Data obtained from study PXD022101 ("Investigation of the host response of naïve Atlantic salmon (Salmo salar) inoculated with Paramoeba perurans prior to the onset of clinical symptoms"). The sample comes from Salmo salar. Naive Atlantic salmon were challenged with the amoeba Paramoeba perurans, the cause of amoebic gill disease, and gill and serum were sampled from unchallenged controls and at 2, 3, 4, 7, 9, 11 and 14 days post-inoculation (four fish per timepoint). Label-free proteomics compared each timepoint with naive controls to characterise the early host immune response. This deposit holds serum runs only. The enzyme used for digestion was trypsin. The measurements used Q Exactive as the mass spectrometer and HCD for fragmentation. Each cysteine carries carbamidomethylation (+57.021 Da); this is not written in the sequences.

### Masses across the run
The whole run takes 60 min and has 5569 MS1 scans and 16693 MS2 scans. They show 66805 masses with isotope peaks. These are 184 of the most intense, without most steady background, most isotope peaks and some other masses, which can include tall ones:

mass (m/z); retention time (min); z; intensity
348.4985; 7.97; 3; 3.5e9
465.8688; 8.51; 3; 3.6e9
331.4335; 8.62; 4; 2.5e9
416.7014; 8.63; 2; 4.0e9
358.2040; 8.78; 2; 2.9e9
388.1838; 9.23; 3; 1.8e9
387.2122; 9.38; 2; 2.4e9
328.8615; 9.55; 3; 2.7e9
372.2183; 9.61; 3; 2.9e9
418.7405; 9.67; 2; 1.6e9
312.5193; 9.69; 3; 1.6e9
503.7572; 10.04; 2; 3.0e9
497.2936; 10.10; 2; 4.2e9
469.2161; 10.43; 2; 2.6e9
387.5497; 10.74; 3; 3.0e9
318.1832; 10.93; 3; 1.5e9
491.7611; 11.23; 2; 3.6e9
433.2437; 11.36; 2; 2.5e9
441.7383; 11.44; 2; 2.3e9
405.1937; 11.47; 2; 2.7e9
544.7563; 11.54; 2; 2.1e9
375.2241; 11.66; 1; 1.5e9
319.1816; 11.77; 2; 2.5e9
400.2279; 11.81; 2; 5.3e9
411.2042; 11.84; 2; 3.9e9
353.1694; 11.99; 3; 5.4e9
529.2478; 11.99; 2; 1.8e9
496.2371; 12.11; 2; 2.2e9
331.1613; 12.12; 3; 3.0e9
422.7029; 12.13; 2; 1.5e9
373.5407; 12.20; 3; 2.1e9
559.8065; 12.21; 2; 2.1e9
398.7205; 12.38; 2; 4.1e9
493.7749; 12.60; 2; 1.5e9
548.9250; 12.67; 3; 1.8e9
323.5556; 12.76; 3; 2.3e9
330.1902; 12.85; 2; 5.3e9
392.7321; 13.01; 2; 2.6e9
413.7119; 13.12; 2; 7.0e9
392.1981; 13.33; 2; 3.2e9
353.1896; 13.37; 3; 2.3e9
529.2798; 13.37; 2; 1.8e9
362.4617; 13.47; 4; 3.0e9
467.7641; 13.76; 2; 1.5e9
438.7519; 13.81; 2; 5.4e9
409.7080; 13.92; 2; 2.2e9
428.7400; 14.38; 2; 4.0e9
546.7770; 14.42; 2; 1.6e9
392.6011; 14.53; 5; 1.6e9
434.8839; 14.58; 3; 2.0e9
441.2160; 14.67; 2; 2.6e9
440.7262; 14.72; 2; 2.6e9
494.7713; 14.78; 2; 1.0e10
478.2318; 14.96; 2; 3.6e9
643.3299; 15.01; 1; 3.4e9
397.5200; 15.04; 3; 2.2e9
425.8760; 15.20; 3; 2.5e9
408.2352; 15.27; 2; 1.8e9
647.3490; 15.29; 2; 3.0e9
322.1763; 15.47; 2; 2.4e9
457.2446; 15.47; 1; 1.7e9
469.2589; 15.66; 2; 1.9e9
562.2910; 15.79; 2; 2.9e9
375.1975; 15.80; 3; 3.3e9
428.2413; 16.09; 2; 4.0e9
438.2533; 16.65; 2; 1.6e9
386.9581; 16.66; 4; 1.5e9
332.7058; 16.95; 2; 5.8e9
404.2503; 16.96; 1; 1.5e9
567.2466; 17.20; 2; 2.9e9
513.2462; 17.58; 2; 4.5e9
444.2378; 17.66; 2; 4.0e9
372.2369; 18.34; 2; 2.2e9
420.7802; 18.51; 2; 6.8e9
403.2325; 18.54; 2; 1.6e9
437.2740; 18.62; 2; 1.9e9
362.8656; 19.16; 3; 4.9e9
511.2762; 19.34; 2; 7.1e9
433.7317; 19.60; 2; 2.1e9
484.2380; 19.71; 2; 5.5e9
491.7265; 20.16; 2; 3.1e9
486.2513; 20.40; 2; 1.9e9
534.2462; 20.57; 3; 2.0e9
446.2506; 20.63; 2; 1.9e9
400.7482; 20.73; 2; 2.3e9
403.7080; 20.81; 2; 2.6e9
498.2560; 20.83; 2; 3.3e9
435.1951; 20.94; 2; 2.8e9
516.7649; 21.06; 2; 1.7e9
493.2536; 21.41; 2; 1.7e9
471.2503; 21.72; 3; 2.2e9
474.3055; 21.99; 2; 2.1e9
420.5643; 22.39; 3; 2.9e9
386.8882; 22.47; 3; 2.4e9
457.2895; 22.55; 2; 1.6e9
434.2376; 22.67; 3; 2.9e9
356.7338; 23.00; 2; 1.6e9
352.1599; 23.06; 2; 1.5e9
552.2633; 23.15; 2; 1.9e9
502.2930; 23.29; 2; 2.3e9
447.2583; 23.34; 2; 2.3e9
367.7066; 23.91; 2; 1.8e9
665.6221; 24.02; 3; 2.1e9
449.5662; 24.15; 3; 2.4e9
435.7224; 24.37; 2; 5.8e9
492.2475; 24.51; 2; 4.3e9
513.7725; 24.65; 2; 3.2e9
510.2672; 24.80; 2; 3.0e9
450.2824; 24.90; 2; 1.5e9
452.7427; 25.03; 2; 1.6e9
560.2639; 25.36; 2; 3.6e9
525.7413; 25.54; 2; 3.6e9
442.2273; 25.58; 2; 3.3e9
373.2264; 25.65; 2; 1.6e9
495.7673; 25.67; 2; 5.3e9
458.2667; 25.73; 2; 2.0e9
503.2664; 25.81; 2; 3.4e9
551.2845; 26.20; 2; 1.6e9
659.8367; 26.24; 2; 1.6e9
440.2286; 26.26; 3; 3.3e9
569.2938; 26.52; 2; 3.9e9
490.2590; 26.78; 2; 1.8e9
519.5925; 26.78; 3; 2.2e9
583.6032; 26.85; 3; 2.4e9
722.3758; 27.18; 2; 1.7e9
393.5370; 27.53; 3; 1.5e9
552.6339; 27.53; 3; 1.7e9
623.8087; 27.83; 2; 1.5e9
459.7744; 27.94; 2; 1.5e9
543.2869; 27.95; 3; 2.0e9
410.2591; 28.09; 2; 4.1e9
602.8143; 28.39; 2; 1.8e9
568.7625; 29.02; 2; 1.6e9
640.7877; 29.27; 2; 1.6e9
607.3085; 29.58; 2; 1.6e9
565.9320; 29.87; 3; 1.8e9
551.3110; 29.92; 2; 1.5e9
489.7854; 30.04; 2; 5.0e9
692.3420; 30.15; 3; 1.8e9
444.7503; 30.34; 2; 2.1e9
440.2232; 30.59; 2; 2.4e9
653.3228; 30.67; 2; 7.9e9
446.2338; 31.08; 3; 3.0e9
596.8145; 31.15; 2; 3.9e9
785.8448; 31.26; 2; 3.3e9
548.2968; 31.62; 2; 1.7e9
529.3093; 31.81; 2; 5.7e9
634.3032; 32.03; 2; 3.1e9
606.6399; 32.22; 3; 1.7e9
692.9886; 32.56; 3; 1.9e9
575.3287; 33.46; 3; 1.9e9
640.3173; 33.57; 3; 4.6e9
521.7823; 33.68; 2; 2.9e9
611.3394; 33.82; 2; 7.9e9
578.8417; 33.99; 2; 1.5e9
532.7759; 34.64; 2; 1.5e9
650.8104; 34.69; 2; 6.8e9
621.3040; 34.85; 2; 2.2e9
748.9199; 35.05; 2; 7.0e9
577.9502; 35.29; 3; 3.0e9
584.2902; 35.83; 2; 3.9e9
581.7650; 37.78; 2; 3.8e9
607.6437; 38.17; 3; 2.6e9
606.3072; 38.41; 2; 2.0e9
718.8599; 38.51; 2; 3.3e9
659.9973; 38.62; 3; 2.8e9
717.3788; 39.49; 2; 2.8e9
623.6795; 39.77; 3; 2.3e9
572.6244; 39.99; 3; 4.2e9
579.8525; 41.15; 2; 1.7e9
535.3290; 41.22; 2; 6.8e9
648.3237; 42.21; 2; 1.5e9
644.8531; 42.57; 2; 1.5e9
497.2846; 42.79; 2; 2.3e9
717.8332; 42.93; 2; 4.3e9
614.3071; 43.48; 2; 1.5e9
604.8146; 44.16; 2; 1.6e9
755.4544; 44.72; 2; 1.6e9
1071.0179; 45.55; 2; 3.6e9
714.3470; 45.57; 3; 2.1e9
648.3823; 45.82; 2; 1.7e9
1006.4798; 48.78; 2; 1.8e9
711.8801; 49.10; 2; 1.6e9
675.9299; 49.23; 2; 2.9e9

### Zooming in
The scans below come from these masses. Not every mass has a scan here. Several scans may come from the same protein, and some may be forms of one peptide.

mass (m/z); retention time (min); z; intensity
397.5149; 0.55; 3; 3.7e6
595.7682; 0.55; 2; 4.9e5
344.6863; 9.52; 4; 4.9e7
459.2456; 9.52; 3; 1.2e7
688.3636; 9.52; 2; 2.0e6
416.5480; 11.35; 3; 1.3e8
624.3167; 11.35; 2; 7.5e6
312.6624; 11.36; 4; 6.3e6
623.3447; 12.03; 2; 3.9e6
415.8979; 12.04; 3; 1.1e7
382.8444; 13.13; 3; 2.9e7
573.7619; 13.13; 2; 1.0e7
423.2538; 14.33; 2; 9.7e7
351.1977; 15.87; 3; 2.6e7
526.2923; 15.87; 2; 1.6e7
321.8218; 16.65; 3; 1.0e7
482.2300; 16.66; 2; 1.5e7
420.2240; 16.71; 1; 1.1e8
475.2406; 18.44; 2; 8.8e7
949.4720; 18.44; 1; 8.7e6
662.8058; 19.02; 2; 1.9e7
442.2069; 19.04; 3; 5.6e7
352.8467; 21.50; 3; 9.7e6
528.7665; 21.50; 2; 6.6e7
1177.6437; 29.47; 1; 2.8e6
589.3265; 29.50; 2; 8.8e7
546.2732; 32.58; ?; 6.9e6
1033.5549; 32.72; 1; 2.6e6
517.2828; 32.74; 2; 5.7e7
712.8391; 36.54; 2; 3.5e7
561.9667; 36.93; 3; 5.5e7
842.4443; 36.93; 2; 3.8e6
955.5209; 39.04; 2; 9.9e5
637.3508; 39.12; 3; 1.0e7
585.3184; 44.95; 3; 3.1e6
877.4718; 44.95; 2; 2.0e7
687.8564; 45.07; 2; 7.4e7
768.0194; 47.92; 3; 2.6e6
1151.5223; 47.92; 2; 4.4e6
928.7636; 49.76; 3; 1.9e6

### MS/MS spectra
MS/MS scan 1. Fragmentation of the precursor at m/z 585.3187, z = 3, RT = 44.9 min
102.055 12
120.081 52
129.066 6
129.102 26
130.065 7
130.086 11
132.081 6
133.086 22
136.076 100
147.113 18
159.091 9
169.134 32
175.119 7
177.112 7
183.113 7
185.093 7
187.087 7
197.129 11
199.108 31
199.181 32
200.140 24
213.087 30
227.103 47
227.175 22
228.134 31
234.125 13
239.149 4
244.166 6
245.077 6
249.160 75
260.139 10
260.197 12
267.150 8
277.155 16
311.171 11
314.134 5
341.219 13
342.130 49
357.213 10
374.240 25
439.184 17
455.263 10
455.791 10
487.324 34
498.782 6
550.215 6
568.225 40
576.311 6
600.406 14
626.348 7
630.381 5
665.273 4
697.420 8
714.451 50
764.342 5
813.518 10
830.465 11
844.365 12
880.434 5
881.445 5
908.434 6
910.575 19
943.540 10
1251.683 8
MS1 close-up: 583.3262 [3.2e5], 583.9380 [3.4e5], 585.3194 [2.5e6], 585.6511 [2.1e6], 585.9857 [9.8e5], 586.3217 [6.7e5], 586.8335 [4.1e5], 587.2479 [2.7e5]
Interpreted peaks: 147.113 [y1 +K], 260.197 [y2 +I], 374.240 [y3 +N], 487.324 [y4 +L], 244.166 [y4++], 600.406 [y5 +I], 714.451 [y6 +N], 813.518 [y7 +V], 910.575 [y8 +P], 455.791 [y8++], 1251.683 [y11 +PDE], 626.348 [y11++], 277.155 [b2 +LY], 844.365 [b7], 129.102 [y1-H2O], 130.086 [y1-NH3], 357.213 [y3-NH3], 697.420 [y6-NH3], 249.160 [a2], 311.171 [internal-PVN], 341.219 [internal-NIL], 342.130 [internal-EPD], 439.184 [internal-PEPD], 455.263 [internal-NILN], 568.225 [internal-PEPDE], 102.055 [immonium E], 136.076 [immonium Y]
Top candidate: LYPEPDEPVNILNIK
Assignment confidence: 0.99
Source protein: Apolipoprotein B-100 (apoba, A0A1S3SQ44)

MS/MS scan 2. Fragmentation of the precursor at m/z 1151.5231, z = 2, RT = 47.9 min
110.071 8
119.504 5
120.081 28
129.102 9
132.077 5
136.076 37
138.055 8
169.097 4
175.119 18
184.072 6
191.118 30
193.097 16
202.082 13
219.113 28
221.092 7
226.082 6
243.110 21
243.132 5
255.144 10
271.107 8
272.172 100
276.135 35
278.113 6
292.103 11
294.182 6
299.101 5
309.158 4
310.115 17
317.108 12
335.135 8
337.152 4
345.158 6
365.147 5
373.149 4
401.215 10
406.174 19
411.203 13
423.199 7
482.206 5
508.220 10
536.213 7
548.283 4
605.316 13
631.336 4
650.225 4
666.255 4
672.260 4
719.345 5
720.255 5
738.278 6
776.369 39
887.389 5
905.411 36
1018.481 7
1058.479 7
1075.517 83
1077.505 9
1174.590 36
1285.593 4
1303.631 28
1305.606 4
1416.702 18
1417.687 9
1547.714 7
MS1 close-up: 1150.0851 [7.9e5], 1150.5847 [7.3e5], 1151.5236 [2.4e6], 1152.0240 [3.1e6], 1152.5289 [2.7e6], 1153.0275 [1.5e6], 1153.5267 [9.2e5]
Interpreted peaks: 175.119 [y1 +R], 272.172 [y2 +P], 401.215 [y3 +E], 548.283 [y4 +F], 719.345 [y6 +NG], 776.369 [y7 +G], 905.411 [y8 +E], 1075.517 [y10 +GI], 1174.590 [y11 +V], 1303.631 [y12 +E], 1416.702 [y13 +L], 219.113 [b2 +AF], 276.135 [b3 +G], 255.144 [y2-NH3], 536.213 [b5-NH3], 738.278 [b7-NH3], 191.118 [a2], 184.072 [internal-NS-H2O], 193.097 [internal-GY-CO], 202.082 [internal-NS], 221.092 [internal-GY], 243.132 [internal-LE], 278.113 [internal-YN], 299.101 [internal-NSD-H2O], 317.108 [internal-NSD], 335.135 [internal-GYN], 365.147 [internal-YNS], 482.206 [internal-FGYN], 120.081 [immonium F], 136.076 [immonium Y]
Top candidate: AFGYNSDMLEVGIEGNGFEPR
Assignment confidence: 0.99
Source protein: Apolipoprotein B-100 (apoba, A0A1S3SQ44)

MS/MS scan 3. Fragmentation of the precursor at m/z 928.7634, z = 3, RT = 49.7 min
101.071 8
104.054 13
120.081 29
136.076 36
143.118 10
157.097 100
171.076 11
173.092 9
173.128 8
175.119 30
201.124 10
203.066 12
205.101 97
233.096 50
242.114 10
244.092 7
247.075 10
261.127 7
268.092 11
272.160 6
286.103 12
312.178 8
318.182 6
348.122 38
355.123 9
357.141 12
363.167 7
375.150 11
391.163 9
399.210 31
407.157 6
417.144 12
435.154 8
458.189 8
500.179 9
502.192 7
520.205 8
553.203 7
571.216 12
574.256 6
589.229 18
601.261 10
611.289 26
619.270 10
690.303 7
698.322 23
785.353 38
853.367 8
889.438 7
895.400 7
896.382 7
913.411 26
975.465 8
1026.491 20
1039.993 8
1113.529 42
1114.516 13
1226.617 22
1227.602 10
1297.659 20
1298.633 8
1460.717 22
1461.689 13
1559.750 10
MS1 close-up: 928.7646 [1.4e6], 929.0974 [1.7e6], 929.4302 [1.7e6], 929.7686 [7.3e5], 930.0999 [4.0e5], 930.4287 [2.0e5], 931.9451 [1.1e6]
Interpreted peaks: 175.119 [y1 +R], 312.178 [y2 +H], 399.210 [y3 +S], 611.289 [y5 +PD], 698.322 [y6 +S], 785.353 [y7 +S], 913.411 [y8 +Q], 1026.491 [y9 +L], 1113.529 [y10 +S], 1226.617 [y11 +L], 1297.659 [y12 +A], 1460.717 [y13 +Y], 889.438 [y16++ +AFV], 975.465 [y18++ +GD], 1039.993 [y19++ +E], 233.096 [b2 +TM], 348.122 [b3 +D], 435.154 [b4 +S], 895.400 [y8-H2O], 896.382 [y8-NH3], 417.144 [b4-H2O], 589.229 [b6-H2O], 205.101 [a2], 407.157 [a4], 173.092 [internal-TA], 173.128 [internal-LS-CO], 201.124 [internal-LS], 203.066 [internal-DS], 244.092 [internal-GDA], 247.075 [internal-MD], 272.160 [internal-TAV], 318.182 [internal-AFV], 375.150 [internal-DSTA], 391.163 [internal-GDAF], 101.071 [immonium Q], 104.054 [immonium M], 120.081 [immonium F], 136.076 [immonium Y]
Top candidate: TMDSTAVEGDAFVYALSLQSSPDSHR
Assignment confidence: 0.99
Source protein: Apolipoprotein B-100 (apoba, A0A1S3SQ44)

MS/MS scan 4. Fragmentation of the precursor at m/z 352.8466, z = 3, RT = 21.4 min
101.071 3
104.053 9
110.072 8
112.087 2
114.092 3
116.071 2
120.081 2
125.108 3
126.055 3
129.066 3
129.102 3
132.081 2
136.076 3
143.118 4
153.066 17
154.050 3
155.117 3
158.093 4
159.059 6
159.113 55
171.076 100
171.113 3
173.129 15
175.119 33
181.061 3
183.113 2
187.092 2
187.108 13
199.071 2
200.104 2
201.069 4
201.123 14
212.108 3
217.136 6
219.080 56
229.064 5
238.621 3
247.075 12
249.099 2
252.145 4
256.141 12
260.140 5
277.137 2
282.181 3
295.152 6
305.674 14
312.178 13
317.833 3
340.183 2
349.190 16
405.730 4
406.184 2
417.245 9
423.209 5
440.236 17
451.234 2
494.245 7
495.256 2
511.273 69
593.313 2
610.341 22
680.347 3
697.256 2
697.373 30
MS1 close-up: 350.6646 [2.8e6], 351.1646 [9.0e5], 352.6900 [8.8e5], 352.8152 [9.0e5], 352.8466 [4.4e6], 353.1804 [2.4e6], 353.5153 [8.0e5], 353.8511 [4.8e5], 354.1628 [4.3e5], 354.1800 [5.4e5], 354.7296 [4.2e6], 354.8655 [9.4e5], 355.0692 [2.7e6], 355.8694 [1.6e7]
Interpreted peaks: 175.119 [y1 +R], 312.178 [y2 +H], 440.236 [y3 +Q], 511.273 [y4 +A], 256.141 [y4++], 610.341 [y5 +V], 305.674 [y5++], 697.373 [y6 +S], 349.190 [y6++], 405.730 [y7++ +L], 247.075 [b2 +DM], 158.093 [y1-NH3], 295.152 [y2-NH3], 423.209 [y3-NH3], 212.108 [y3-NH3++], 494.245 [y4-NH3], 593.313 [y5-NH3], 680.347 [y6-NH3], 340.183 [y6-H2O++], 229.064 [b2-H2O], 219.080 [a2], 143.118 [internal-VA-CO], 159.113 [internal-SV-CO], 171.113 [internal-VA], 173.129 [internal-LS-CO], 183.113 [internal-LS-H2O], 187.108 [internal-SV], 200.104 [internal-AQ], 201.123 [internal-LS], 101.071 [immonium Q], 104.053 [immonium M], 110.072 [immonium H], 112.087 [immonium R-NH3]
Top candidate: DMLSVAQHR
Assignment confidence: 0.99
Source protein: Apolipoprotein B-100 (apoba, A0A1S3SQ44)

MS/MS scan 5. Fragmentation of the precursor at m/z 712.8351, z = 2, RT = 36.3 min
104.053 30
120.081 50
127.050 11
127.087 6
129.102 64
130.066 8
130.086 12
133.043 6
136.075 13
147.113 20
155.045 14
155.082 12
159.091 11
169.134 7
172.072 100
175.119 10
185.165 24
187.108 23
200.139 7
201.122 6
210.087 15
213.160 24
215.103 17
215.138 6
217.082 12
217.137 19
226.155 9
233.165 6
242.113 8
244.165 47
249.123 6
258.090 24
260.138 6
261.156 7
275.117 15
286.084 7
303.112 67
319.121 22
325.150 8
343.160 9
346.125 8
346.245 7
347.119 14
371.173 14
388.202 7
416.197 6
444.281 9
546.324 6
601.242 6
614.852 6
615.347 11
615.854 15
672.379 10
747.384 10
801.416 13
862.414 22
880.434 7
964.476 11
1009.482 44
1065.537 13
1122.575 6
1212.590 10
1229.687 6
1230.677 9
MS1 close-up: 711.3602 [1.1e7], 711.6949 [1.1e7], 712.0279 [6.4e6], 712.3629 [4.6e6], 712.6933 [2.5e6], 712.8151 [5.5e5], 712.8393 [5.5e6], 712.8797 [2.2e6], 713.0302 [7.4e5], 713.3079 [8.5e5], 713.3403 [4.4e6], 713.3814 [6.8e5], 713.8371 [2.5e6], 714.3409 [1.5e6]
Interpreted peaks: 147.113 [y1 +K], 244.165 [y2 +P], 444.281 [y4 +SL], 747.384 [y7 +STD], 862.414 [y8 +D], 1009.482 [y9 +F], 1122.575 [y10 +I], 172.072 [b2 +GN], 303.112 [b3 +M], 416.197 [b4 +I], 129.102 [y1-H2O], 130.086 [y1-NH3], 226.155 [y2-H2O], 155.045 [b2-NH3], 286.084 [b3-NH3], 275.117 [a3], 388.202 [a4], 201.122 [internal-SL], 217.082 [internal-TD], 104.053 [immonium M], 120.081 [immonium F]
Top candidate: GNMIFDSTDSLPK
Assignment confidence: 0.90
Source protein: Apolipoprotein B-100 (apoba, A0A1S3SQ44)

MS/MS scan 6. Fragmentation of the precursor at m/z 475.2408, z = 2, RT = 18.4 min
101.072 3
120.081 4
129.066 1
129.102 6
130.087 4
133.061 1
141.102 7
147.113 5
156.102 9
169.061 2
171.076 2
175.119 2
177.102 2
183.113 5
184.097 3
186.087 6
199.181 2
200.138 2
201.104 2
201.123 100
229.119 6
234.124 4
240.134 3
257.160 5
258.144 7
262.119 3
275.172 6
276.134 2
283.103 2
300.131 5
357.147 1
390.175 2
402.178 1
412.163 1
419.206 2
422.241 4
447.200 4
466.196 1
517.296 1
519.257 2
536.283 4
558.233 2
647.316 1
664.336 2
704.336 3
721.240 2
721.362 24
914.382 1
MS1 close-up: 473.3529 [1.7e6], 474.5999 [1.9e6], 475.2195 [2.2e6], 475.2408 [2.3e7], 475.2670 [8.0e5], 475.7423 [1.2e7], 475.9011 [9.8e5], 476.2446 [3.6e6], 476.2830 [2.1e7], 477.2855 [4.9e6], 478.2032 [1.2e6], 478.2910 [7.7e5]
Interpreted peaks: 147.113 [y1 +K], 275.172 [y2 +Q], 422.241 [y3 +F], 536.283 [y4 +N], 664.336 [y5 +Q], 721.362 [y6 +G], 229.119 [b2 +DI], 129.102 [y1-H2O], 130.087 [y1-NH3], 257.160 [y2-H2O], 519.257 [y4-NH3], 647.316 [y5-NH3], 704.336 [y6-NH3], 201.123 [a2], 258.144 [a3], 186.087 [internal-GQ], 234.124 [internal-NF-CO], 262.119 [internal-NF], 276.134 [internal-FQ], 300.131 [internal-GQN], 390.175 [internal-QNF], 447.200 [internal-GQNF], 101.072 [immonium Q], 120.081 [immonium F]
Top candidate: DIGQNFQK
Assignment confidence: 0.99
Source protein: Apolipoprotein B-100 (apoba, A0A1S3SQ44)

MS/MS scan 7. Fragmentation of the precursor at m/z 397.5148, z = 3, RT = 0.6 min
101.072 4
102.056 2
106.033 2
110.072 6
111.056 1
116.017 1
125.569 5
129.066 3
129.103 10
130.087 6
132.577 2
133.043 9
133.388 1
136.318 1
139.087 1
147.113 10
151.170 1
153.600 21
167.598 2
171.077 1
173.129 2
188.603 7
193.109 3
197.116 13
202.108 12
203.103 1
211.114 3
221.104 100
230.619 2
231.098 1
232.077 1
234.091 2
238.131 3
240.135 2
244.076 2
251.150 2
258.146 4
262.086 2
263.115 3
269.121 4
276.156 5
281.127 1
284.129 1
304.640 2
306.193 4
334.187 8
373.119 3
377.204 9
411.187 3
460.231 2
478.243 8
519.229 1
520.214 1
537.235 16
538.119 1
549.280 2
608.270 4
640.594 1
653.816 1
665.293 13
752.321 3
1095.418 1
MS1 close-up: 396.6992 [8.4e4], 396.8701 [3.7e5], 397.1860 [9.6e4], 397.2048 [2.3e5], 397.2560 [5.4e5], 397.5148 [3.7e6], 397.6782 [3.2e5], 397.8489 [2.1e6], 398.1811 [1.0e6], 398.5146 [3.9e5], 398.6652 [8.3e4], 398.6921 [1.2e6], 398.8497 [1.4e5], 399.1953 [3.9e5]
Interpreted peaks: 147.113 [y1 +K], 276.156 [y2 +E], 377.204 [y3 +T], 537.235 [y4 +C], 269.121 [y4++], 129.103 [y1-H2O], 130.087 [y1-NH3], 258.146 [y2-H2O], 519.229 [y4-H2O], 520.214 [y4-NH3], 234.091 [b4-NH3++], 102.056 [immonium E], 110.072 [immonium H], 133.043 [immonium C(cam)]
Top candidate: HMTNAVCTEK
Assignment confidence: 0.99
Source protein: Apolipoprotein B-100 (apoba, A0A1S3SQ44)

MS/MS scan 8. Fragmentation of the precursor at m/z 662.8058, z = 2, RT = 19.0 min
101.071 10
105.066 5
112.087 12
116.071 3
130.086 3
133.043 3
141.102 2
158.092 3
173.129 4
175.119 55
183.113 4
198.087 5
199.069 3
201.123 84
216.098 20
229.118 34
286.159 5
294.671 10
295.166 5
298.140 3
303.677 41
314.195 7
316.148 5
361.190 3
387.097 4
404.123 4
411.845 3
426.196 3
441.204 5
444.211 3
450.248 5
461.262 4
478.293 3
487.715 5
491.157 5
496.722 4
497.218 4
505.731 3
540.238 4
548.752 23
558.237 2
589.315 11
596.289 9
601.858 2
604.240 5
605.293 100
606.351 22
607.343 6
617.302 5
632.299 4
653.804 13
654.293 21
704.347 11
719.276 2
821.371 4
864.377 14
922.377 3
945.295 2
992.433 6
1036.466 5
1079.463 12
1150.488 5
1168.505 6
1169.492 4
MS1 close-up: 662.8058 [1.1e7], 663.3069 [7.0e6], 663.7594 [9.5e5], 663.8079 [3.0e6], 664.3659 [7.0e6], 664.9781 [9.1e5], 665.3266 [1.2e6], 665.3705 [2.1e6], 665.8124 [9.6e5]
Interpreted peaks: 175.119 [y1 +R], 478.293 [y3 +FR], 606.351 [y4 +Q], 361.190 [y5++ +D], 441.204 [y6++ +C], 548.752 [y8++ +SQ], 605.293 [y9++ +L], 229.118 [b2 +DL], 316.148 [b3 +S], 444.211 [b4 +Q], 604.240 [b5 +C], 719.276 [b6 +D], 1150.488 [b9 +QFR], 158.092 [y1-NH3], 314.195 [y2-NH3], 461.262 [y3-NH3], 589.315 [y4-NH3], 704.347 [y5-NH3], 864.377 [y6-NH3], 992.433 [y7-NH3], 496.722 [y7-NH3++], 1079.463 [y8-NH3], 540.238 [y8-NH3++], 596.289 [y9-H2O++], 298.140 [b3-H2O], 426.196 [b4-H2O], 201.123 [a2], 653.804 [precursor-H2O++], 654.293 [precursor-NH3++], 198.087 [internal-SQ-H2O], 216.098 [internal-SQ], 404.123 [internal-QCD], 491.157 [internal-SQCD], 101.071 [immonium Q], 112.087 [immonium R-NH3], 133.043 [immonium C(cam)]
Top candidate: DLSQCDQFRR
Assignment confidence: 0.99
Source protein: Apolipoprotein B-100 (apoba, A0A1S3SQ44)

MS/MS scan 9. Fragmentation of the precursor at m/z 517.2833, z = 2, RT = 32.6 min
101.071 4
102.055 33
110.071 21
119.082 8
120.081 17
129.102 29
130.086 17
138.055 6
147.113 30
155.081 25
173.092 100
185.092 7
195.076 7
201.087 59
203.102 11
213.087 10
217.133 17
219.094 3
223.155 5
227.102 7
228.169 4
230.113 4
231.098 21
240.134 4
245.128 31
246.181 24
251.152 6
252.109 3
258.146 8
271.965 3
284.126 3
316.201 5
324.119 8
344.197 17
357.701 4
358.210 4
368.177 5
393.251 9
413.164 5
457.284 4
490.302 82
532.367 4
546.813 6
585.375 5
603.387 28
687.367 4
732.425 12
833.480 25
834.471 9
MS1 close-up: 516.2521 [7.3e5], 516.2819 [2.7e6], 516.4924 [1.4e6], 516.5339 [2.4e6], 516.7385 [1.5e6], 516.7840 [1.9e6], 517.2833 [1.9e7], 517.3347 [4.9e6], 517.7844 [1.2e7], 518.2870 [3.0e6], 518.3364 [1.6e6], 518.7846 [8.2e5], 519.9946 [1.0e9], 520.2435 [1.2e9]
Interpreted peaks: 147.113 [y1 +K], 246.181 [y2 +V], 393.251 [y3 +F], 490.302 [y4 +P], 603.387 [y5 +L], 732.425 [y6 +E], 833.480 [y7 +T], 201.087 [b2 +AE], 129.102 [y1-H2O], 130.086 [y1-NH3], 228.169 [y2-H2O], 284.126 [b3-H2O], 413.164 [b4-H2O], 173.092 [a2], 203.102 [internal-ET-CO], 213.087 [internal-ET-H2O], 217.133 [internal-PF-CO], 231.098 [internal-ET], 245.128 [internal-PF], 344.197 [internal-PFV], 358.210 [internal-LPF], 457.284 [internal-LPFV], 102.055 [immonium E], 120.081 [immonium F]
Top candidate: AETELPFVK
Assignment confidence: 0.99
Source protein: Apolipoprotein B-100 (apoba, A0A1S3SQ44)

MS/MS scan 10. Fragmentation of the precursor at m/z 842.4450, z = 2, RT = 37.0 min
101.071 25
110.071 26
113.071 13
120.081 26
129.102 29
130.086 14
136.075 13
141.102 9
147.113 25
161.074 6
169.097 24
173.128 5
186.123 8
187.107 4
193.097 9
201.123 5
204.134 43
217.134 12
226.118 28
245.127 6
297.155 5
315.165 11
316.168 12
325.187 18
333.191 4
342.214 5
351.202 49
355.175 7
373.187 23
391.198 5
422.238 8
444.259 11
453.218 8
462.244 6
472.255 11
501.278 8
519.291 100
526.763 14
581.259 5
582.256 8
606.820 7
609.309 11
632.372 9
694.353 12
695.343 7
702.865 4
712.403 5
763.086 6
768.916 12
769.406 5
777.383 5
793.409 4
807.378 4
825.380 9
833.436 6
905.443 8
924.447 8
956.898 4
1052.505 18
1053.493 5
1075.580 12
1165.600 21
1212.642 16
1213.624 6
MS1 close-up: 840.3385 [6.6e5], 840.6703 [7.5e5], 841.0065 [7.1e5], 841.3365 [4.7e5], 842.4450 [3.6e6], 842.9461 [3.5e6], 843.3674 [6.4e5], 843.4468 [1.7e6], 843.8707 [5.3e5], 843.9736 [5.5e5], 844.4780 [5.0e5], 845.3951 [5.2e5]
Interpreted peaks: 147.113 [y1 +K], 204.134 [y2 +G], 351.202 [y3 +F], 422.238 [y4 +A], 519.291 [y5 +P], 632.372 [y6 +I], 1075.580 [y10], 1212.642 [y11 +H], 606.820 [y11++], 768.916 [y14++ +PQV], 245.127 [b2 +FP], 373.187 [b3 +Q], 472.255 [b4 +V], 609.309 [b5 +H], 825.380 [b7 +SE], 924.447 [b8 +V], 1052.505 [b9 +Q], 526.763 [b9++], 1165.600 [b10 +I], 769.406 [b14++], 129.102 [y1-H2O], 130.086 [y1-NH3], 186.123 [y2-H2O], 187.107 [y2-NH3], 333.191 [y3-H2O], 355.175 [b3-H2O], 807.378 [b7-H2O], 217.134 [a2], 444.259 [a4], 833.436 [precursor-H2O++], 141.102 [internal-PA-CO], 169.097 [internal-PA], 226.118 [internal-PQ], 325.187 [internal-PQV], 462.244 [internal-PQVH], 101.071 [immonium Q], 110.071 [immonium H], 120.081 [immonium F]
Top candidate: FPQVHSEVQIPAFGK
Assignment confidence: 0.99
Source protein: Apolipoprotein B-100 (apoba, A0A1S3SQ44)

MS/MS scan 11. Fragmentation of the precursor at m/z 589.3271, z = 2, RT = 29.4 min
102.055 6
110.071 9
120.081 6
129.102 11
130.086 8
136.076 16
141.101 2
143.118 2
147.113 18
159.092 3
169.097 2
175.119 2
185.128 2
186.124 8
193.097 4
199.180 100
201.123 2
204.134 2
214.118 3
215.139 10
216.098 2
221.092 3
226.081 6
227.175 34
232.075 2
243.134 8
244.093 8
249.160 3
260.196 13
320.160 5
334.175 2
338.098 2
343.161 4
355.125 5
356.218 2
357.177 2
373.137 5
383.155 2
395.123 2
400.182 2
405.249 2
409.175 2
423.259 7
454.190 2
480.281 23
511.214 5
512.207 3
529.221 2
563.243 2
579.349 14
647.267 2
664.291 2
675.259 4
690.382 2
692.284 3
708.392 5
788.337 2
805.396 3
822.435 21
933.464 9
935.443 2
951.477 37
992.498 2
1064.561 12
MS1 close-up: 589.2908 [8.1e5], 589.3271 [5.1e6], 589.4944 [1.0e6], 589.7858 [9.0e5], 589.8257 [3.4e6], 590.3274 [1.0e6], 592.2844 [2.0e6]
Interpreted peaks: 147.113 [y1 +K], 260.196 [y2 +I], 423.259 [y3 +Y], 480.281 [y4 +G], 579.349 [y5 +V], 708.392 [y6 +E], 822.435 [y7 +N], 951.477 [y8 +E], 1064.561 [y9 +L], 227.175 [b2 +IL], 356.218 [b3 +E], 129.102 [y1-H2O], 130.086 [y1-NH3], 405.249 [y3-H2O], 690.382 [y6-H2O], 933.464 [y8-H2O], 199.180 [a2], 193.097 [internal-GY-CO], 215.139 [internal-LE-CO], 216.098 [internal-EN-CO], 221.092 [internal-GY], 226.081 [internal-EN-H2O], 243.134 [internal-LE], 244.093 [internal-EN], 320.160 [internal-VGY], 334.175 [internal-GYI], 343.161 [internal-NEV], 355.125 [internal-ENE-H2O], 357.177 [internal-LEN], 373.137 [internal-ENE], 400.182 [internal-NEVG], 102.055 [immonium E], 136.076 [immonium Y]
Top candidate: ILENEVGYIK
Assignment confidence: 0.99
Source protein: Apolipoprotein B-100 (apoba, A0A1S3SQ44)

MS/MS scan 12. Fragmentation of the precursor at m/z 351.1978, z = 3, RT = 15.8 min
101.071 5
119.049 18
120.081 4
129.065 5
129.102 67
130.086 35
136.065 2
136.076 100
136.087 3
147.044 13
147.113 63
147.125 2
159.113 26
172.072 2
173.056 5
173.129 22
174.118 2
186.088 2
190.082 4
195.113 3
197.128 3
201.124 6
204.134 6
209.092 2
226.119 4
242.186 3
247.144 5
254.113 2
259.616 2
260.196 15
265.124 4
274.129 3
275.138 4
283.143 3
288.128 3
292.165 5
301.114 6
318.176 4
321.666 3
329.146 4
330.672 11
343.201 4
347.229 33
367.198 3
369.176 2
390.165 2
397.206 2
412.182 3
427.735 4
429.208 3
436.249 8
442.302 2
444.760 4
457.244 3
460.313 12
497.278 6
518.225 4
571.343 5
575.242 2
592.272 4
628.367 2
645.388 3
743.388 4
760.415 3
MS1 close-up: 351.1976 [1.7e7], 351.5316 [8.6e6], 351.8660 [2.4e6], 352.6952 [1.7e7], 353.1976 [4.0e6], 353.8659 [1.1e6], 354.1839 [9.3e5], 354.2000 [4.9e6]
Interpreted peaks: 147.113 [y1 +K], 260.196 [y2 +L], 347.229 [y3 +S], 174.118 [y3++], 460.313 [y4 +L], 645.388 [y6 +GQ], 760.415 [y7 +D], 444.760 [y8++ +K], 292.165 [b2 +YK], 592.272 [b5 +DGQ], 129.102 [y1-H2O], 130.086 [y1-NH3], 242.186 [y2-H2O], 442.302 [y4-H2O], 571.343 [y5-NH3], 628.367 [y6-NH3], 743.388 [y7-NH3], 436.249 [y8-NH3++], 275.138 [b2-NH3], 390.165 [b3-NH3], 575.242 [b5-NH3], 288.128 [b5-NH3++], 173.056 [internal-DG], 173.129 [internal-LS-CO], 186.088 [internal-GQ], 201.124 [internal-LS], 301.114 [internal-DGQ], 429.208 [internal-KDGQ], 101.071 [immonium Q], 136.076 [immonium Y]
Top candidate: YKDGQLSLK
Assignment confidence: 0.99
Source protein: Apolipoprotein B-100 (apoba, A0A1S3SQ44)

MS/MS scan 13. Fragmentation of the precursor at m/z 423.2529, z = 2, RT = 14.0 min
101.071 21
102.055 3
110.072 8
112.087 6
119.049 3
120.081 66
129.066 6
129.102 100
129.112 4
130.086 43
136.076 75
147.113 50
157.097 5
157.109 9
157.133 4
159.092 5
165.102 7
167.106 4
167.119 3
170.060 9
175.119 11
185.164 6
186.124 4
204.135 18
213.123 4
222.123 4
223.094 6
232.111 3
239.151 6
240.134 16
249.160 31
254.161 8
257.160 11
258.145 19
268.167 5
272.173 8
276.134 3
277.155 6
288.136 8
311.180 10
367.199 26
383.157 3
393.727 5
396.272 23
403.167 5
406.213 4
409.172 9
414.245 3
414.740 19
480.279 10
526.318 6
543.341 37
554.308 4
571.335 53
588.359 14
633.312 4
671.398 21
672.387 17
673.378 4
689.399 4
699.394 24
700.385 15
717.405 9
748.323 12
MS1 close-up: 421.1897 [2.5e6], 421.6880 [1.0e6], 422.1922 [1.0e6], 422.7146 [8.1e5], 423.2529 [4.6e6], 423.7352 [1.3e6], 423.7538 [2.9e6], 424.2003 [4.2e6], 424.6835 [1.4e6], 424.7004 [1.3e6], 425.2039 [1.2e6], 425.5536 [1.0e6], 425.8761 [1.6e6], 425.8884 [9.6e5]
Interpreted peaks: 147.113 [y1 +K], 268.167 [y4++ +LFQ], 689.399 [y6 +PG], 254.161 [b2 +RP], 311.180 [b3 +G], 571.335 [b5 +LF], 699.394 [b6 +Q], 129.102 [y1-H2O], 130.086 [y1-NH3], 257.160 [y2-H2O], 258.145 [y2-NH3], 554.308 [b5-NH3], 129.112 [a1], 543.341 [a5], 671.398 [a6], 414.245 [precursor-H2O++], 414.740 [precursor-NH3++], 101.071 [immonium Q], 112.087 [immonium R-NH3], 120.081 [immonium F]
Top candidate: RPGLFQK
Assignment confidence: 0.95
Source protein: Apolipoprotein B-100 (apoba, A0A1S3SQ44)

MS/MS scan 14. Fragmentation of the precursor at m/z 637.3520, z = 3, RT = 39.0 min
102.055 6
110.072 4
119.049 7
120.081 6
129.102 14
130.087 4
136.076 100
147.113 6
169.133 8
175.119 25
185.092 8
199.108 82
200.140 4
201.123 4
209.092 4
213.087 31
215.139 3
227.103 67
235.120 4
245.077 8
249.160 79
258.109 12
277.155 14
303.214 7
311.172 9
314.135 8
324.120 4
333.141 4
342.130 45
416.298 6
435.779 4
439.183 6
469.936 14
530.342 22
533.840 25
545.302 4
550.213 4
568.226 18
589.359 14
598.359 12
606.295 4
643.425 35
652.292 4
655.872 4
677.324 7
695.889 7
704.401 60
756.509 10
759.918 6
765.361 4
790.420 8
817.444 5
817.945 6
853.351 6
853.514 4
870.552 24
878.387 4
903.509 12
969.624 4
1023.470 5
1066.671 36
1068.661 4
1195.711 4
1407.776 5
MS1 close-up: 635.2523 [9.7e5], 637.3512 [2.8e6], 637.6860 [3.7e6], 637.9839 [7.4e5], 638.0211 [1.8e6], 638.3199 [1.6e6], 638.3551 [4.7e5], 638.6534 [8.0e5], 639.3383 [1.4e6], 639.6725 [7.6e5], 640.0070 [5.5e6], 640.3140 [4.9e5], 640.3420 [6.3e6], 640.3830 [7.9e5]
Against scan 1, the neutral mass is about 156.10 Da heavier. Shared peaks include that scan's b2. Moved by the same mass: that scan's y1 to 303.214 (y2 here), y2 to 416.298 (y3 here), y3 to 530.342 (y4 here), y4 to 643.425 (y5 here), y5 to 756.509 (y6 here).
Interpreted peaks: 175.119 [y1 +R], 303.214 [y2 +K], 416.298 [y3 +I], 530.342 [y4 +N], 643.425 [y5 +L], 756.509 [y6 +I], 870.552 [y7 +N], 435.779 [y7++], 969.624 [y8 +V], 1066.671 [y9 +P], 533.840 [y9++], 1195.711 [y10 +E], 598.359 [y10++], 655.872 [y11++ +D], 704.401 [y12++ +P], 817.444 [y14++ +PE], 545.302 [y14+++], 277.155 [b2 +LY], 200.140 [y3-NH3++], 589.359 [y10-H2O++], 695.889 [y12-NH3++], 759.918 [y13-H2O++], 249.160 [a2], 185.092 [internal-PD-CO], 199.108 [internal-PE-CO], 209.092 [internal-PE-H2O], 213.087 [internal-PD], 227.103 [internal-PE], 245.077 [internal-DE], 311.172 [internal-PVN], 324.120 [internal-EPD-H2O], 342.130 [internal-EPD], 439.183 [internal-PEPD], 568.226 [internal-PEPDE], 652.292 [internal-PDEPVN], 102.055 [immonium E], 136.076 [immonium Y], 817.945 [y14++ M+1]
Top candidate: LYPEPDEPVNILNIKR
Assignment confidence: 0.99
Source protein: Apolipoprotein B-100 (apoba, A0A1S3SQ44)

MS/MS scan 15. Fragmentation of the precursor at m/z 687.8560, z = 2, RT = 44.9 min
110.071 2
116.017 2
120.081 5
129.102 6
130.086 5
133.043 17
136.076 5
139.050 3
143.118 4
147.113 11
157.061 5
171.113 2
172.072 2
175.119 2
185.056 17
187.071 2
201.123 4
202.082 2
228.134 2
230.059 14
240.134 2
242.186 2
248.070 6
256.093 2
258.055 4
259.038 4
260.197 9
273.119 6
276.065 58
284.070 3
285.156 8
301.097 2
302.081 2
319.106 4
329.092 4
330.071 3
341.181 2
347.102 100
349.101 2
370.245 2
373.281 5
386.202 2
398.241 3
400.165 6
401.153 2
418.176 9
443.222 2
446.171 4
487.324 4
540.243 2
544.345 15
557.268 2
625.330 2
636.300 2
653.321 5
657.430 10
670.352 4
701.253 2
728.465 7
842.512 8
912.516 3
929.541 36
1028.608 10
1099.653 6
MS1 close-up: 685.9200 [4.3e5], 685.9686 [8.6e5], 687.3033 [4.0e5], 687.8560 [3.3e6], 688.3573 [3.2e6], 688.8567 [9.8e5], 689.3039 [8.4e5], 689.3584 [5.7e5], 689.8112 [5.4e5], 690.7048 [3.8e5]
Interpreted peaks: 147.113 [y1 +K], 260.197 [y2 +L], 373.281 [y3 +I], 487.324 [y4 +N], 544.345 [y5 +G], 657.430 [y6 +L], 728.465 [y7 +A], 842.512 [y8 +N], 929.541 [y9 +S], 1028.608 [y10 +V], 1099.653 [y11 +A], 276.065 [b2 +CD], 347.102 [b3 +A], 446.171 [b4 +V], 129.102 [y1-H2O], 130.086 [y1-NH3], 242.186 [y2-H2O], 912.516 [y9-NH3], 258.055 [b2-H2O], 329.092 [b3-H2O], 701.253 [b7-NH3], 133.043 [a1], 248.070 [a2], 319.106 [a3], 418.176 [a4], 143.118 [internal-AV-CO], 171.113 [internal-AV], 172.072 [internal-GN], 187.071 [internal-DA], 202.082 [internal-SN], 228.134 [internal-NI], 273.119 [internal-SNA], 285.156 [internal-LGN], 386.202 [internal-SNAL], 398.241 [internal-LGNI]
Top candidate: CDAVSNALGNILK
Assignment confidence: 0.99
Source protein: Apolipoprotein B-100 (apoba, A0A1S3SQ44)

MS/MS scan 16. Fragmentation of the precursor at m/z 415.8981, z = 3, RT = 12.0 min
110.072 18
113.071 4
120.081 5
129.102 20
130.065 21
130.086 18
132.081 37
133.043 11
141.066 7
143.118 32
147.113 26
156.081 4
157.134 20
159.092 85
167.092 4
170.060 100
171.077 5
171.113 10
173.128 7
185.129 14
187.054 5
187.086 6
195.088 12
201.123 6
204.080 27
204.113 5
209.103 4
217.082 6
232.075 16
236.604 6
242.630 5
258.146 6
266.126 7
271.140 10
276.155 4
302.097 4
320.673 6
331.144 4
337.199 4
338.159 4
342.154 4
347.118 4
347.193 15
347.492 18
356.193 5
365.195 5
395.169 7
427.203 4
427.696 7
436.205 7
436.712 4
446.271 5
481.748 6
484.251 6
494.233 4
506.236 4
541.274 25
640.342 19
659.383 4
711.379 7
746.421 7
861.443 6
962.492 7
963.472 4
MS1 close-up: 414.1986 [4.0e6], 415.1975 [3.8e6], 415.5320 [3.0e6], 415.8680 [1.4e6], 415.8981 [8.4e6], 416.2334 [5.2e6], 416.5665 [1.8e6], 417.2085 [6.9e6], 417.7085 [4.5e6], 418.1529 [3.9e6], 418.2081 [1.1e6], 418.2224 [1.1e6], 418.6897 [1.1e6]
Interpreted peaks: 147.113 [y1 +K], 446.271 [y4 +NGK], 659.383 [y6 +NV], 746.421 [y7 +S], 861.443 [y8 +D], 962.492 [y9 +T], 481.748 [y9++], 185.129 [b2 +LA], 129.102 [y1-H2O], 130.086 [y1-NH3], 365.195 [y7-NH3++], 157.134 [a2]
Top candidate: LAVTDSNVNGKK
Assignment confidence: 0.99
Source protein: Apolipoprotein B-100 (apoba, A0A1S3SQ44)

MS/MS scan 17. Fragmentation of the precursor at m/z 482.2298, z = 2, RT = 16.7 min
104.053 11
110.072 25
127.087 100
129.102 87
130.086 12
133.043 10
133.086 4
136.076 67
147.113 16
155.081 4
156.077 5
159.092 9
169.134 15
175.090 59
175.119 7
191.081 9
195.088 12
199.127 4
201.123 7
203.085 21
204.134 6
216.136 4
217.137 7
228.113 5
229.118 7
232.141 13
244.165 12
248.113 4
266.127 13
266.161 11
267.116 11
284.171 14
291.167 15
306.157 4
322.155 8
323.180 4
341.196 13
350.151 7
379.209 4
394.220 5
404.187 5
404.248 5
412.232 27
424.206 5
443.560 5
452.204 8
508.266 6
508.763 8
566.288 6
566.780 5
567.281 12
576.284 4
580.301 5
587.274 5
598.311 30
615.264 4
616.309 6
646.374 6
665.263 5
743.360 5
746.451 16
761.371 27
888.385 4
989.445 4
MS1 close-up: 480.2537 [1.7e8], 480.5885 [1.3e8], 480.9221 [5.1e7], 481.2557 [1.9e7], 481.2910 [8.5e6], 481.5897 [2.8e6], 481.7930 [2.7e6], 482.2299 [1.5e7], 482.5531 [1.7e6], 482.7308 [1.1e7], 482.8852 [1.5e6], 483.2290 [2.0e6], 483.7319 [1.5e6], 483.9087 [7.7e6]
Interpreted peaks: 147.113 [y1 +K], 284.171 [y2 +H], 341.196 [y3 +G], 412.232 [y4 +A], 598.311 [y5 +W], 761.371 [y6 +Y], 203.085 [b2 +AM], 129.102 [y1-H2O], 130.086 [y1-NH3], 266.161 [y2-H2O], 323.180 [y3-H2O], 394.220 [y4-H2O], 175.090 [a2], 266.127 [internal-AGH], 452.204 [internal-WAGH], 104.053 [immonium M], 110.072 [immonium H], 136.076 [immonium Y], 159.092 [immonium W]
Top candidate: AMYWAGHK
Assignment confidence: 0.99
Source protein: Apolipoprotein B-100 (apoba, A0A1S3SQ44)

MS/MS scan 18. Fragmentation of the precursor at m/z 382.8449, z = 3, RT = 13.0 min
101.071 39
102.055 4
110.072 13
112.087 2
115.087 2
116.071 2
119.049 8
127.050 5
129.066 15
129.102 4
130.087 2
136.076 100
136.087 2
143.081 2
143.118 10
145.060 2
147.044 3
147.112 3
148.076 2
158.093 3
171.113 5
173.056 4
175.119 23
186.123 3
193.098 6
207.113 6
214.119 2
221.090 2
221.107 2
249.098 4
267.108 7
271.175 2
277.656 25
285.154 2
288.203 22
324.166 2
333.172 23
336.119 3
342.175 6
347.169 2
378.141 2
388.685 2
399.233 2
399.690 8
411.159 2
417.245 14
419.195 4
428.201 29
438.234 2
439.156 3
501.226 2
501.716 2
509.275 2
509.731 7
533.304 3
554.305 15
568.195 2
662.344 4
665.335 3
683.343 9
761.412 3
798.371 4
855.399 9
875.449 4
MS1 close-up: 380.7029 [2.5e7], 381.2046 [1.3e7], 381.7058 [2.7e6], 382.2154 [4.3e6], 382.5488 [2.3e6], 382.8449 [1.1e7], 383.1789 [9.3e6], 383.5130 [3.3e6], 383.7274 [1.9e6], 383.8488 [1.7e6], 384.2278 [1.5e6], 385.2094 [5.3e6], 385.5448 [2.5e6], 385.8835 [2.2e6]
Interpreted peaks: 175.119 [y1 +R], 288.203 [y2 +L], 417.245 [y3 +E], 554.305 [y4 +H], 277.656 [y4++], 683.343 [y5 +E], 342.175 [y5++], 798.371 [y6 +D], 399.690 [y6++], 855.399 [y7 +G], 428.201 [y7++], 509.731 [y8++ +Y], 129.066 [b2 +GA], 158.093 [y1-NH3], 271.175 [y2-NH3], 399.233 [y3-H2O], 665.335 [y5-H2O], 333.172 [y5-H2O++], 419.195 [y7-H2O++], 101.071 [a2], 145.060 [internal-GD-CO], 173.056 [internal-GD], 193.098 [internal-YG-CO], 221.090 [internal-YG], 249.098 [internal-EH-H2O], 267.108 [internal-EH], 336.119 [internal-YGD], 439.156 [internal-GDEH], 102.055 [immonium E], 110.072 [immonium H], 112.087 [immonium R-NH3], 136.076 [immonium Y]
Top candidate: GAYGDEHELR
Assignment confidence: 0.99
Source protein: Apolipoprotein B-100 (apoba, A0A1S3SQ44)

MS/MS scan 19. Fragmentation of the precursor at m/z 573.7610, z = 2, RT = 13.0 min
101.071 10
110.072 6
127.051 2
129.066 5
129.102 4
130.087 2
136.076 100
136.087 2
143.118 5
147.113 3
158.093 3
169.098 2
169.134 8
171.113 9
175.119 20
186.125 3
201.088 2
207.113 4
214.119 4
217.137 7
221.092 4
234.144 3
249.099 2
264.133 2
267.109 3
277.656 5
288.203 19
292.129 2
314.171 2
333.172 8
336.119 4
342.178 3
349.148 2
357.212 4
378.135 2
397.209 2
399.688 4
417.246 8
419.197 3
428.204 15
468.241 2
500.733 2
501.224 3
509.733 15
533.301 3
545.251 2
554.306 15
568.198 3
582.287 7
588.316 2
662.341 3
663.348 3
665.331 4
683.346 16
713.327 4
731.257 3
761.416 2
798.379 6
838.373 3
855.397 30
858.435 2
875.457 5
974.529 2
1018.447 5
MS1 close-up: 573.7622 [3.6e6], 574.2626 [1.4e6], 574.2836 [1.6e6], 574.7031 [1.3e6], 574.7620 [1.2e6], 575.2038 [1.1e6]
The same neutral mass as scan 18, in a different charge state and at about the same time. Recurring here: that scan's y4, y5, y5++, y6, y6++, y7, y7++ and y8++.
Interpreted peaks: 175.119 [y1 +R], 288.203 [y2 +L], 417.246 [y3 +E], 554.306 [y4 +H], 683.346 [y5 +E], 342.178 [y5++], 798.379 [y6 +D], 399.688 [y6++], 855.397 [y7 +G], 428.204 [y7++], 509.733 [y8++ +Y], 545.251 [y9++ +A], 129.066 [b2 +GA], 292.129 [b3 +Y], 349.148 [b4 +G], 158.093 [y1-NH3], 665.331 [y5-H2O], 333.172 [y5-H2O++], 838.373 [y7-NH3], 419.197 [y7-H2O++], 500.733 [y8-H2O++], 501.224 [y8-NH3++], 101.071 [a2], 264.133 [a3], 221.092 [internal-YG], 249.099 [internal-EH-H2O], 267.109 [internal-EH], 336.119 [internal-YGD], 110.072 [immonium H], 136.076 [immonium Y]
Top candidate: GAYGDEHELR
Assignment confidence: 0.99
Source protein: Apolipoprotein B-100 (apoba, A0A1S3SQ44)

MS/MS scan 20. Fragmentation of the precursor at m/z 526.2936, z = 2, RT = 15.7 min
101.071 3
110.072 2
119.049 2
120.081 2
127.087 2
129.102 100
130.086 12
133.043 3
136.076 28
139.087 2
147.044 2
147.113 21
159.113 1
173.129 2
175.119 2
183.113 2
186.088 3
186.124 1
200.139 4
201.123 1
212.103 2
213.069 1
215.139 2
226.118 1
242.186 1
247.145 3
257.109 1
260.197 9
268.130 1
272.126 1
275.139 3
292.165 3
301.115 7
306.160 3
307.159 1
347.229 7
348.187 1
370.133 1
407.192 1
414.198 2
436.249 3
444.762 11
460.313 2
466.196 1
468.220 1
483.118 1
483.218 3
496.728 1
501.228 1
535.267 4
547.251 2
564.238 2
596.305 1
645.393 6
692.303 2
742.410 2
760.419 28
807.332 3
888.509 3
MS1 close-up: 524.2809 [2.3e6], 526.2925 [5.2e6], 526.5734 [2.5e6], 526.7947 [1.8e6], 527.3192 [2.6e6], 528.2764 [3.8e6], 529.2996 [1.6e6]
Same neutral mass as scan 12, in a different charge state and at about the same time. The peaks in common include that scan's b2, y1, y2, y3, y4, y6, y7 and y8++.
Interpreted peaks: 147.113 [y1 +K], 260.197 [y2 +L], 347.229 [y3 +S], 460.313 [y4 +L], 645.393 [y6 +GQ], 760.419 [y7 +D], 888.509 [y8 +K], 444.762 [y8++], 292.165 [b2 +YK], 407.192 [b3 +D], 129.102 [y1-H2O], 130.086 [y1-NH3], 242.186 [y2-H2O], 742.410 [y7-H2O], 436.249 [y8-NH3++], 275.139 [b2-NH3], 173.129 [internal-LS-CO], 183.113 [internal-LS-H2O], 186.088 [internal-GQ], 201.123 [internal-LS], 301.115 [internal-DGQ], 414.198 [internal-DGQL], 101.071 [immonium Q], 136.076 [immonium Y]
Top candidate: YKDGQLSLK
Assignment confidence: 0.99
Source protein: Apolipoprotein B-100 (apoba, A0A1S3SQ44)

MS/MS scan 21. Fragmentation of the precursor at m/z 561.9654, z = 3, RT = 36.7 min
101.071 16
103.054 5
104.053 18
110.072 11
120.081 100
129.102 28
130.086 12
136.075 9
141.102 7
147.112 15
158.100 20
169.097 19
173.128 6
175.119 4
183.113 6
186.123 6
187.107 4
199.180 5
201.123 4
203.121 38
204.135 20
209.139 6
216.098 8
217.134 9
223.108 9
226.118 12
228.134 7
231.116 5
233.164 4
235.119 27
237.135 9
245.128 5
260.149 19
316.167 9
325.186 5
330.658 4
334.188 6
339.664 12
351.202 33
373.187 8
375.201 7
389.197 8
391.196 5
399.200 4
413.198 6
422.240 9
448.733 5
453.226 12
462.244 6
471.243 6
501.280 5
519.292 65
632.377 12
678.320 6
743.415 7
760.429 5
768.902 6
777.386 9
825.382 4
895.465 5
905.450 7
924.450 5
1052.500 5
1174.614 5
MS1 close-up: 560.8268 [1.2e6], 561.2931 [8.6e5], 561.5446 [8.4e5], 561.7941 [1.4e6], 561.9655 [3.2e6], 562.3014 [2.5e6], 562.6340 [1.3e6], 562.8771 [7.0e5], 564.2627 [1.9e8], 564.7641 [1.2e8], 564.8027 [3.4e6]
Same neutral mass as scan 10, in a different charge state and at about the same time. Recurring here: scan 10's b9, y1, y2, y3, y4, y5, y6 and y14++.
Interpreted peaks: 147.112 [y1 +K], 204.135 [y2 +G], 351.202 [y3 +F], 422.240 [y4 +A], 519.292 [y5 +P], 260.149 [y5++], 632.377 [y6 +I], 760.429 [y7 +Q], 768.902 [y14++], 245.128 [b2 +FP], 373.187 [b3 +Q], 825.382 [b7], 413.198 [b7++], 924.450 [b8 +V], 1052.500 [b9 +Q], 129.102 [y1-H2O], 130.086 [y1-NH3], 186.123 [y2-H2O], 187.107 [y2-NH3], 743.415 [y7-NH3], 217.134 [a2], 141.102 [internal-PA-CO], 169.097 [internal-PA], 209.139 [internal-VH-CO], 226.118 [internal-PQ], 228.134 [internal-QV], 237.135 [internal-VH], 316.167 [internal-PAF], 325.186 [internal-PQV], 462.244 [internal-PQVH], 678.320 [internal-PQVHSE], 101.071 [immonium Q], 110.072 [immonium H], 120.081 [immonium F]
Top candidate: FPQVHSEVQIPAFGK
Assignment confidence: 0.99
Source protein: Apolipoprotein B-100 (apoba, A0A1S3SQ44)

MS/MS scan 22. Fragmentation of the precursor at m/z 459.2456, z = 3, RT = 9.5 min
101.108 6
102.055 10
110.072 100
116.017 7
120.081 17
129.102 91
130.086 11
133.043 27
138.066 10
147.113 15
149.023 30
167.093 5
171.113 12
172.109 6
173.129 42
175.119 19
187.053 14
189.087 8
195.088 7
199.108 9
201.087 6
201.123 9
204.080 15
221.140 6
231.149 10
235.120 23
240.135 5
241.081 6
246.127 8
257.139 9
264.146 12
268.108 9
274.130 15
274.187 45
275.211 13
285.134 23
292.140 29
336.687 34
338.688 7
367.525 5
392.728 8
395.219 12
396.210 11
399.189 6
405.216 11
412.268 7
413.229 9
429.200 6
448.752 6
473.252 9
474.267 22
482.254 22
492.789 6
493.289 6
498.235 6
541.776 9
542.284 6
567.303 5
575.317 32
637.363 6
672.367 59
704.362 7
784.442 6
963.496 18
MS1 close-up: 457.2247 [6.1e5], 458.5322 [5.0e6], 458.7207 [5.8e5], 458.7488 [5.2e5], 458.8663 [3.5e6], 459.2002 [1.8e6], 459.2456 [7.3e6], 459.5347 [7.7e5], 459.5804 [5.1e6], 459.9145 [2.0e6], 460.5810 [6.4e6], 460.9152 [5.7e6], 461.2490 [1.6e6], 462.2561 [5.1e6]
Interpreted peaks: 175.119 [y1 +R], 274.187 [y2 +V], 474.267 [y4 +AE], 575.317 [y5 +T], 672.367 [y6 +P], 336.687 [y6++], 405.216 [y7++ +H], 963.496 [y9 +PG], 482.254 [y9++], 367.525 [y10+++ +H], 413.229 [b3 +KFH], 567.303 [b5 +PG], 704.362 [b6 +H], 473.252 [y9-H2O++], 541.776 [y10-H2O++], 395.219 [b3-H2O], 101.108 [a1], 167.093 [internal-GH-CO], 171.113 [internal-PT-CO], 195.088 [internal-GH], 199.108 [internal-PT], 201.087 [internal-AE], 235.120 [internal-HP], 257.139 [internal-FH-CO], 285.134 [internal-FH], 292.140 [internal-HPG], 399.189 [internal-PTAE], 429.200 [internal-HPGH], 102.055 [immonium E], 110.072 [immonium H], 120.081 [immonium F]
Top candidate: KFHPGHPTAEVR
Assignment confidence: 0.99
Source protein: Apolipoprotein B-100 (apoba, A0A1S3SQ44)

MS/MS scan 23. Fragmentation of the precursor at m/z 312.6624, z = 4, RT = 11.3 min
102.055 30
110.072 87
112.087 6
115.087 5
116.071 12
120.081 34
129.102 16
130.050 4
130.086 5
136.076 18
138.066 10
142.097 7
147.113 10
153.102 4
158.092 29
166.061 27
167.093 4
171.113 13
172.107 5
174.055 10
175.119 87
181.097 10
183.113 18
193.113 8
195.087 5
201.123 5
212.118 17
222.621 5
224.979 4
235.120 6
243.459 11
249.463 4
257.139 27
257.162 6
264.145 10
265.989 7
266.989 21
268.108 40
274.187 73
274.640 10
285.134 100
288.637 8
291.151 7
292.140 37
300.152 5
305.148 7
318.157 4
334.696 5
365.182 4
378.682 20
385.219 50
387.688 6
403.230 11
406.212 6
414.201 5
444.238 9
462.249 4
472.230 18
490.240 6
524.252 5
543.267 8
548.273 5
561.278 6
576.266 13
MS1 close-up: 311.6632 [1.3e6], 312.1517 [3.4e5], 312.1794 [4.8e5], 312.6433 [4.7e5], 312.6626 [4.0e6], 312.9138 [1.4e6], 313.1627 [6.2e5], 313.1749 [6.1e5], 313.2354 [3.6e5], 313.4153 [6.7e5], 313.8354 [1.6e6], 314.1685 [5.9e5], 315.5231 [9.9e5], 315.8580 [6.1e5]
Relative to scan 22, the neutral mass is about 128.09 Da lighter. Shared peaks include scan 22's y1 and y2. Shifted by that mass: that scan's b3 to 285.134 (b2 here), b6 to 576.266 (b5 here).
Interpreted peaks: 175.119 [y1 +R], 274.187 [y2 +V], 403.230 [y3 +E], 285.134 [b2 +FH], 576.266 [b5 +PGH], 288.637 [b5++], 387.688 [b7++ +PT], 158.092 [y1-NH3], 257.162 [y2-NH3], 385.219 [y3-H2O], 193.113 [y3-H2O++], 378.682 [b7-H2O++], 414.201 [b8-H2O++], 257.139 [a2], 548.273 [a5], 167.093 [internal-GH-CO], 195.087 [internal-GH], 235.120 [internal-HP], 292.140 [internal-HPG], 490.240 [internal-PGHPT], 561.278 [internal-PGHPTA], 102.055 [immonium E], 110.072 [immonium H], 112.087 [immonium R-NH3], 120.081 [immonium F]
Top candidate: FHPGHPTAEVR
Assignment confidence: 0.99
Source protein: Apolipoprotein B-100 (apoba, A0A1S3SQ44)

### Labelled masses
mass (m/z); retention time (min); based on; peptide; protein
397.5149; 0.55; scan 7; HMTNAVCTEK; apoba
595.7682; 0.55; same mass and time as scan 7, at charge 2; HMTNAVCTEK; apoba
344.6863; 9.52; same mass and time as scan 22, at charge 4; KFHPGHPTAEVR; apoba
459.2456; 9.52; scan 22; KFHPGHPTAEVR; apoba
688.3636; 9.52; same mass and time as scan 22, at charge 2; KFHPGHPTAEVR; apoba
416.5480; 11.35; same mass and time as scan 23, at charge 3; FHPGHPTAEVR; apoba
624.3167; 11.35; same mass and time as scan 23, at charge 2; FHPGHPTAEVR; apoba
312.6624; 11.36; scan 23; FHPGHPTAEVR; apoba
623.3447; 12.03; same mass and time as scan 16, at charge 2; LAVTDSNVNGKK; apoba
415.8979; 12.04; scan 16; LAVTDSNVNGKK; apoba
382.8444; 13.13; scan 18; GAYGDEHELR; apoba
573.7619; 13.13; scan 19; GAYGDEHELR; apoba
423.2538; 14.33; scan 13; RPGLFQK; apoba
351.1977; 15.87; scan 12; YKDGQLSLK; apoba
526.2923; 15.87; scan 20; YKDGQLSLK; apoba
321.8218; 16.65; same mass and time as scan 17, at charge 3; AMYWAGHK; apoba
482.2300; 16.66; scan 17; AMYWAGHK; apoba
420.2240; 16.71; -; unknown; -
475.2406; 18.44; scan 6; DIGQNFQK; apoba
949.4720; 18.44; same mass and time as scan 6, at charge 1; DIGQNFQK; apoba
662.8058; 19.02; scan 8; DLSQCDQFRR; apoba
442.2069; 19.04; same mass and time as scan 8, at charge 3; DLSQCDQFRR; apoba
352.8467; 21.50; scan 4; DMLSVAQHR; apoba
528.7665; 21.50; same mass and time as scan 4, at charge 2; DMLSVAQHR; apoba
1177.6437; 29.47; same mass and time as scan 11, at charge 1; ILENEVGYIK; apoba
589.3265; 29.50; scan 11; ILENEVGYIK; apoba
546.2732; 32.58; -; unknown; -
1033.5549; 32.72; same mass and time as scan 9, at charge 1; AETELPFVK; apoba
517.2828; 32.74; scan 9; AETELPFVK; apoba
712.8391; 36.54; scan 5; GNMIFDSTDSLPK; apoba
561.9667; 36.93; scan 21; FPQVHSEVQIPAFGK; apoba
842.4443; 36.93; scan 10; FPQVHSEVQIPAFGK; apoba
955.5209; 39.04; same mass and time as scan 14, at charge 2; LYPEPDEPVNILNIKR; apoba
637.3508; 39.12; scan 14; LYPEPDEPVNILNIKR; apoba
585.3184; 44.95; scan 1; LYPEPDEPVNILNIK; apoba
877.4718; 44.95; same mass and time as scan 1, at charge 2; LYPEPDEPVNILNIK; apoba
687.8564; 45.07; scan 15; CDAVSNALGNILK; apoba
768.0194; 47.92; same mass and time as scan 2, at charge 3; AFGYNSDMLEVGIEGNGFEPR; apoba
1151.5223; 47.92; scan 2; AFGYNSDMLEVGIEGNGFEPR; apoba
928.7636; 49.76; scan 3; TMDSTAVEGDAFVYALSLQSSPDSHR; apoba

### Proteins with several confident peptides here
- Scans 1, 2, 3, 4, 5, 6, 7, 8, 9, 10, 11, 12, 13, 14, 15, 16, 17, 18, 19, 20, 21, 22 and 23: 20 peptides of Apolipoprotein B-100 (apoba, A0A1S3SQ44). These scans cover residues 135-150, 196-205, 243-252, 332-338, 388-413, 416-424, 439-450, 634-646, 656-676, 694-701, 733-740, 759-768, 1059-1070, 1524-1545, 1790-1799, 2669-2683 and 2922-2930 of its 4369 residues.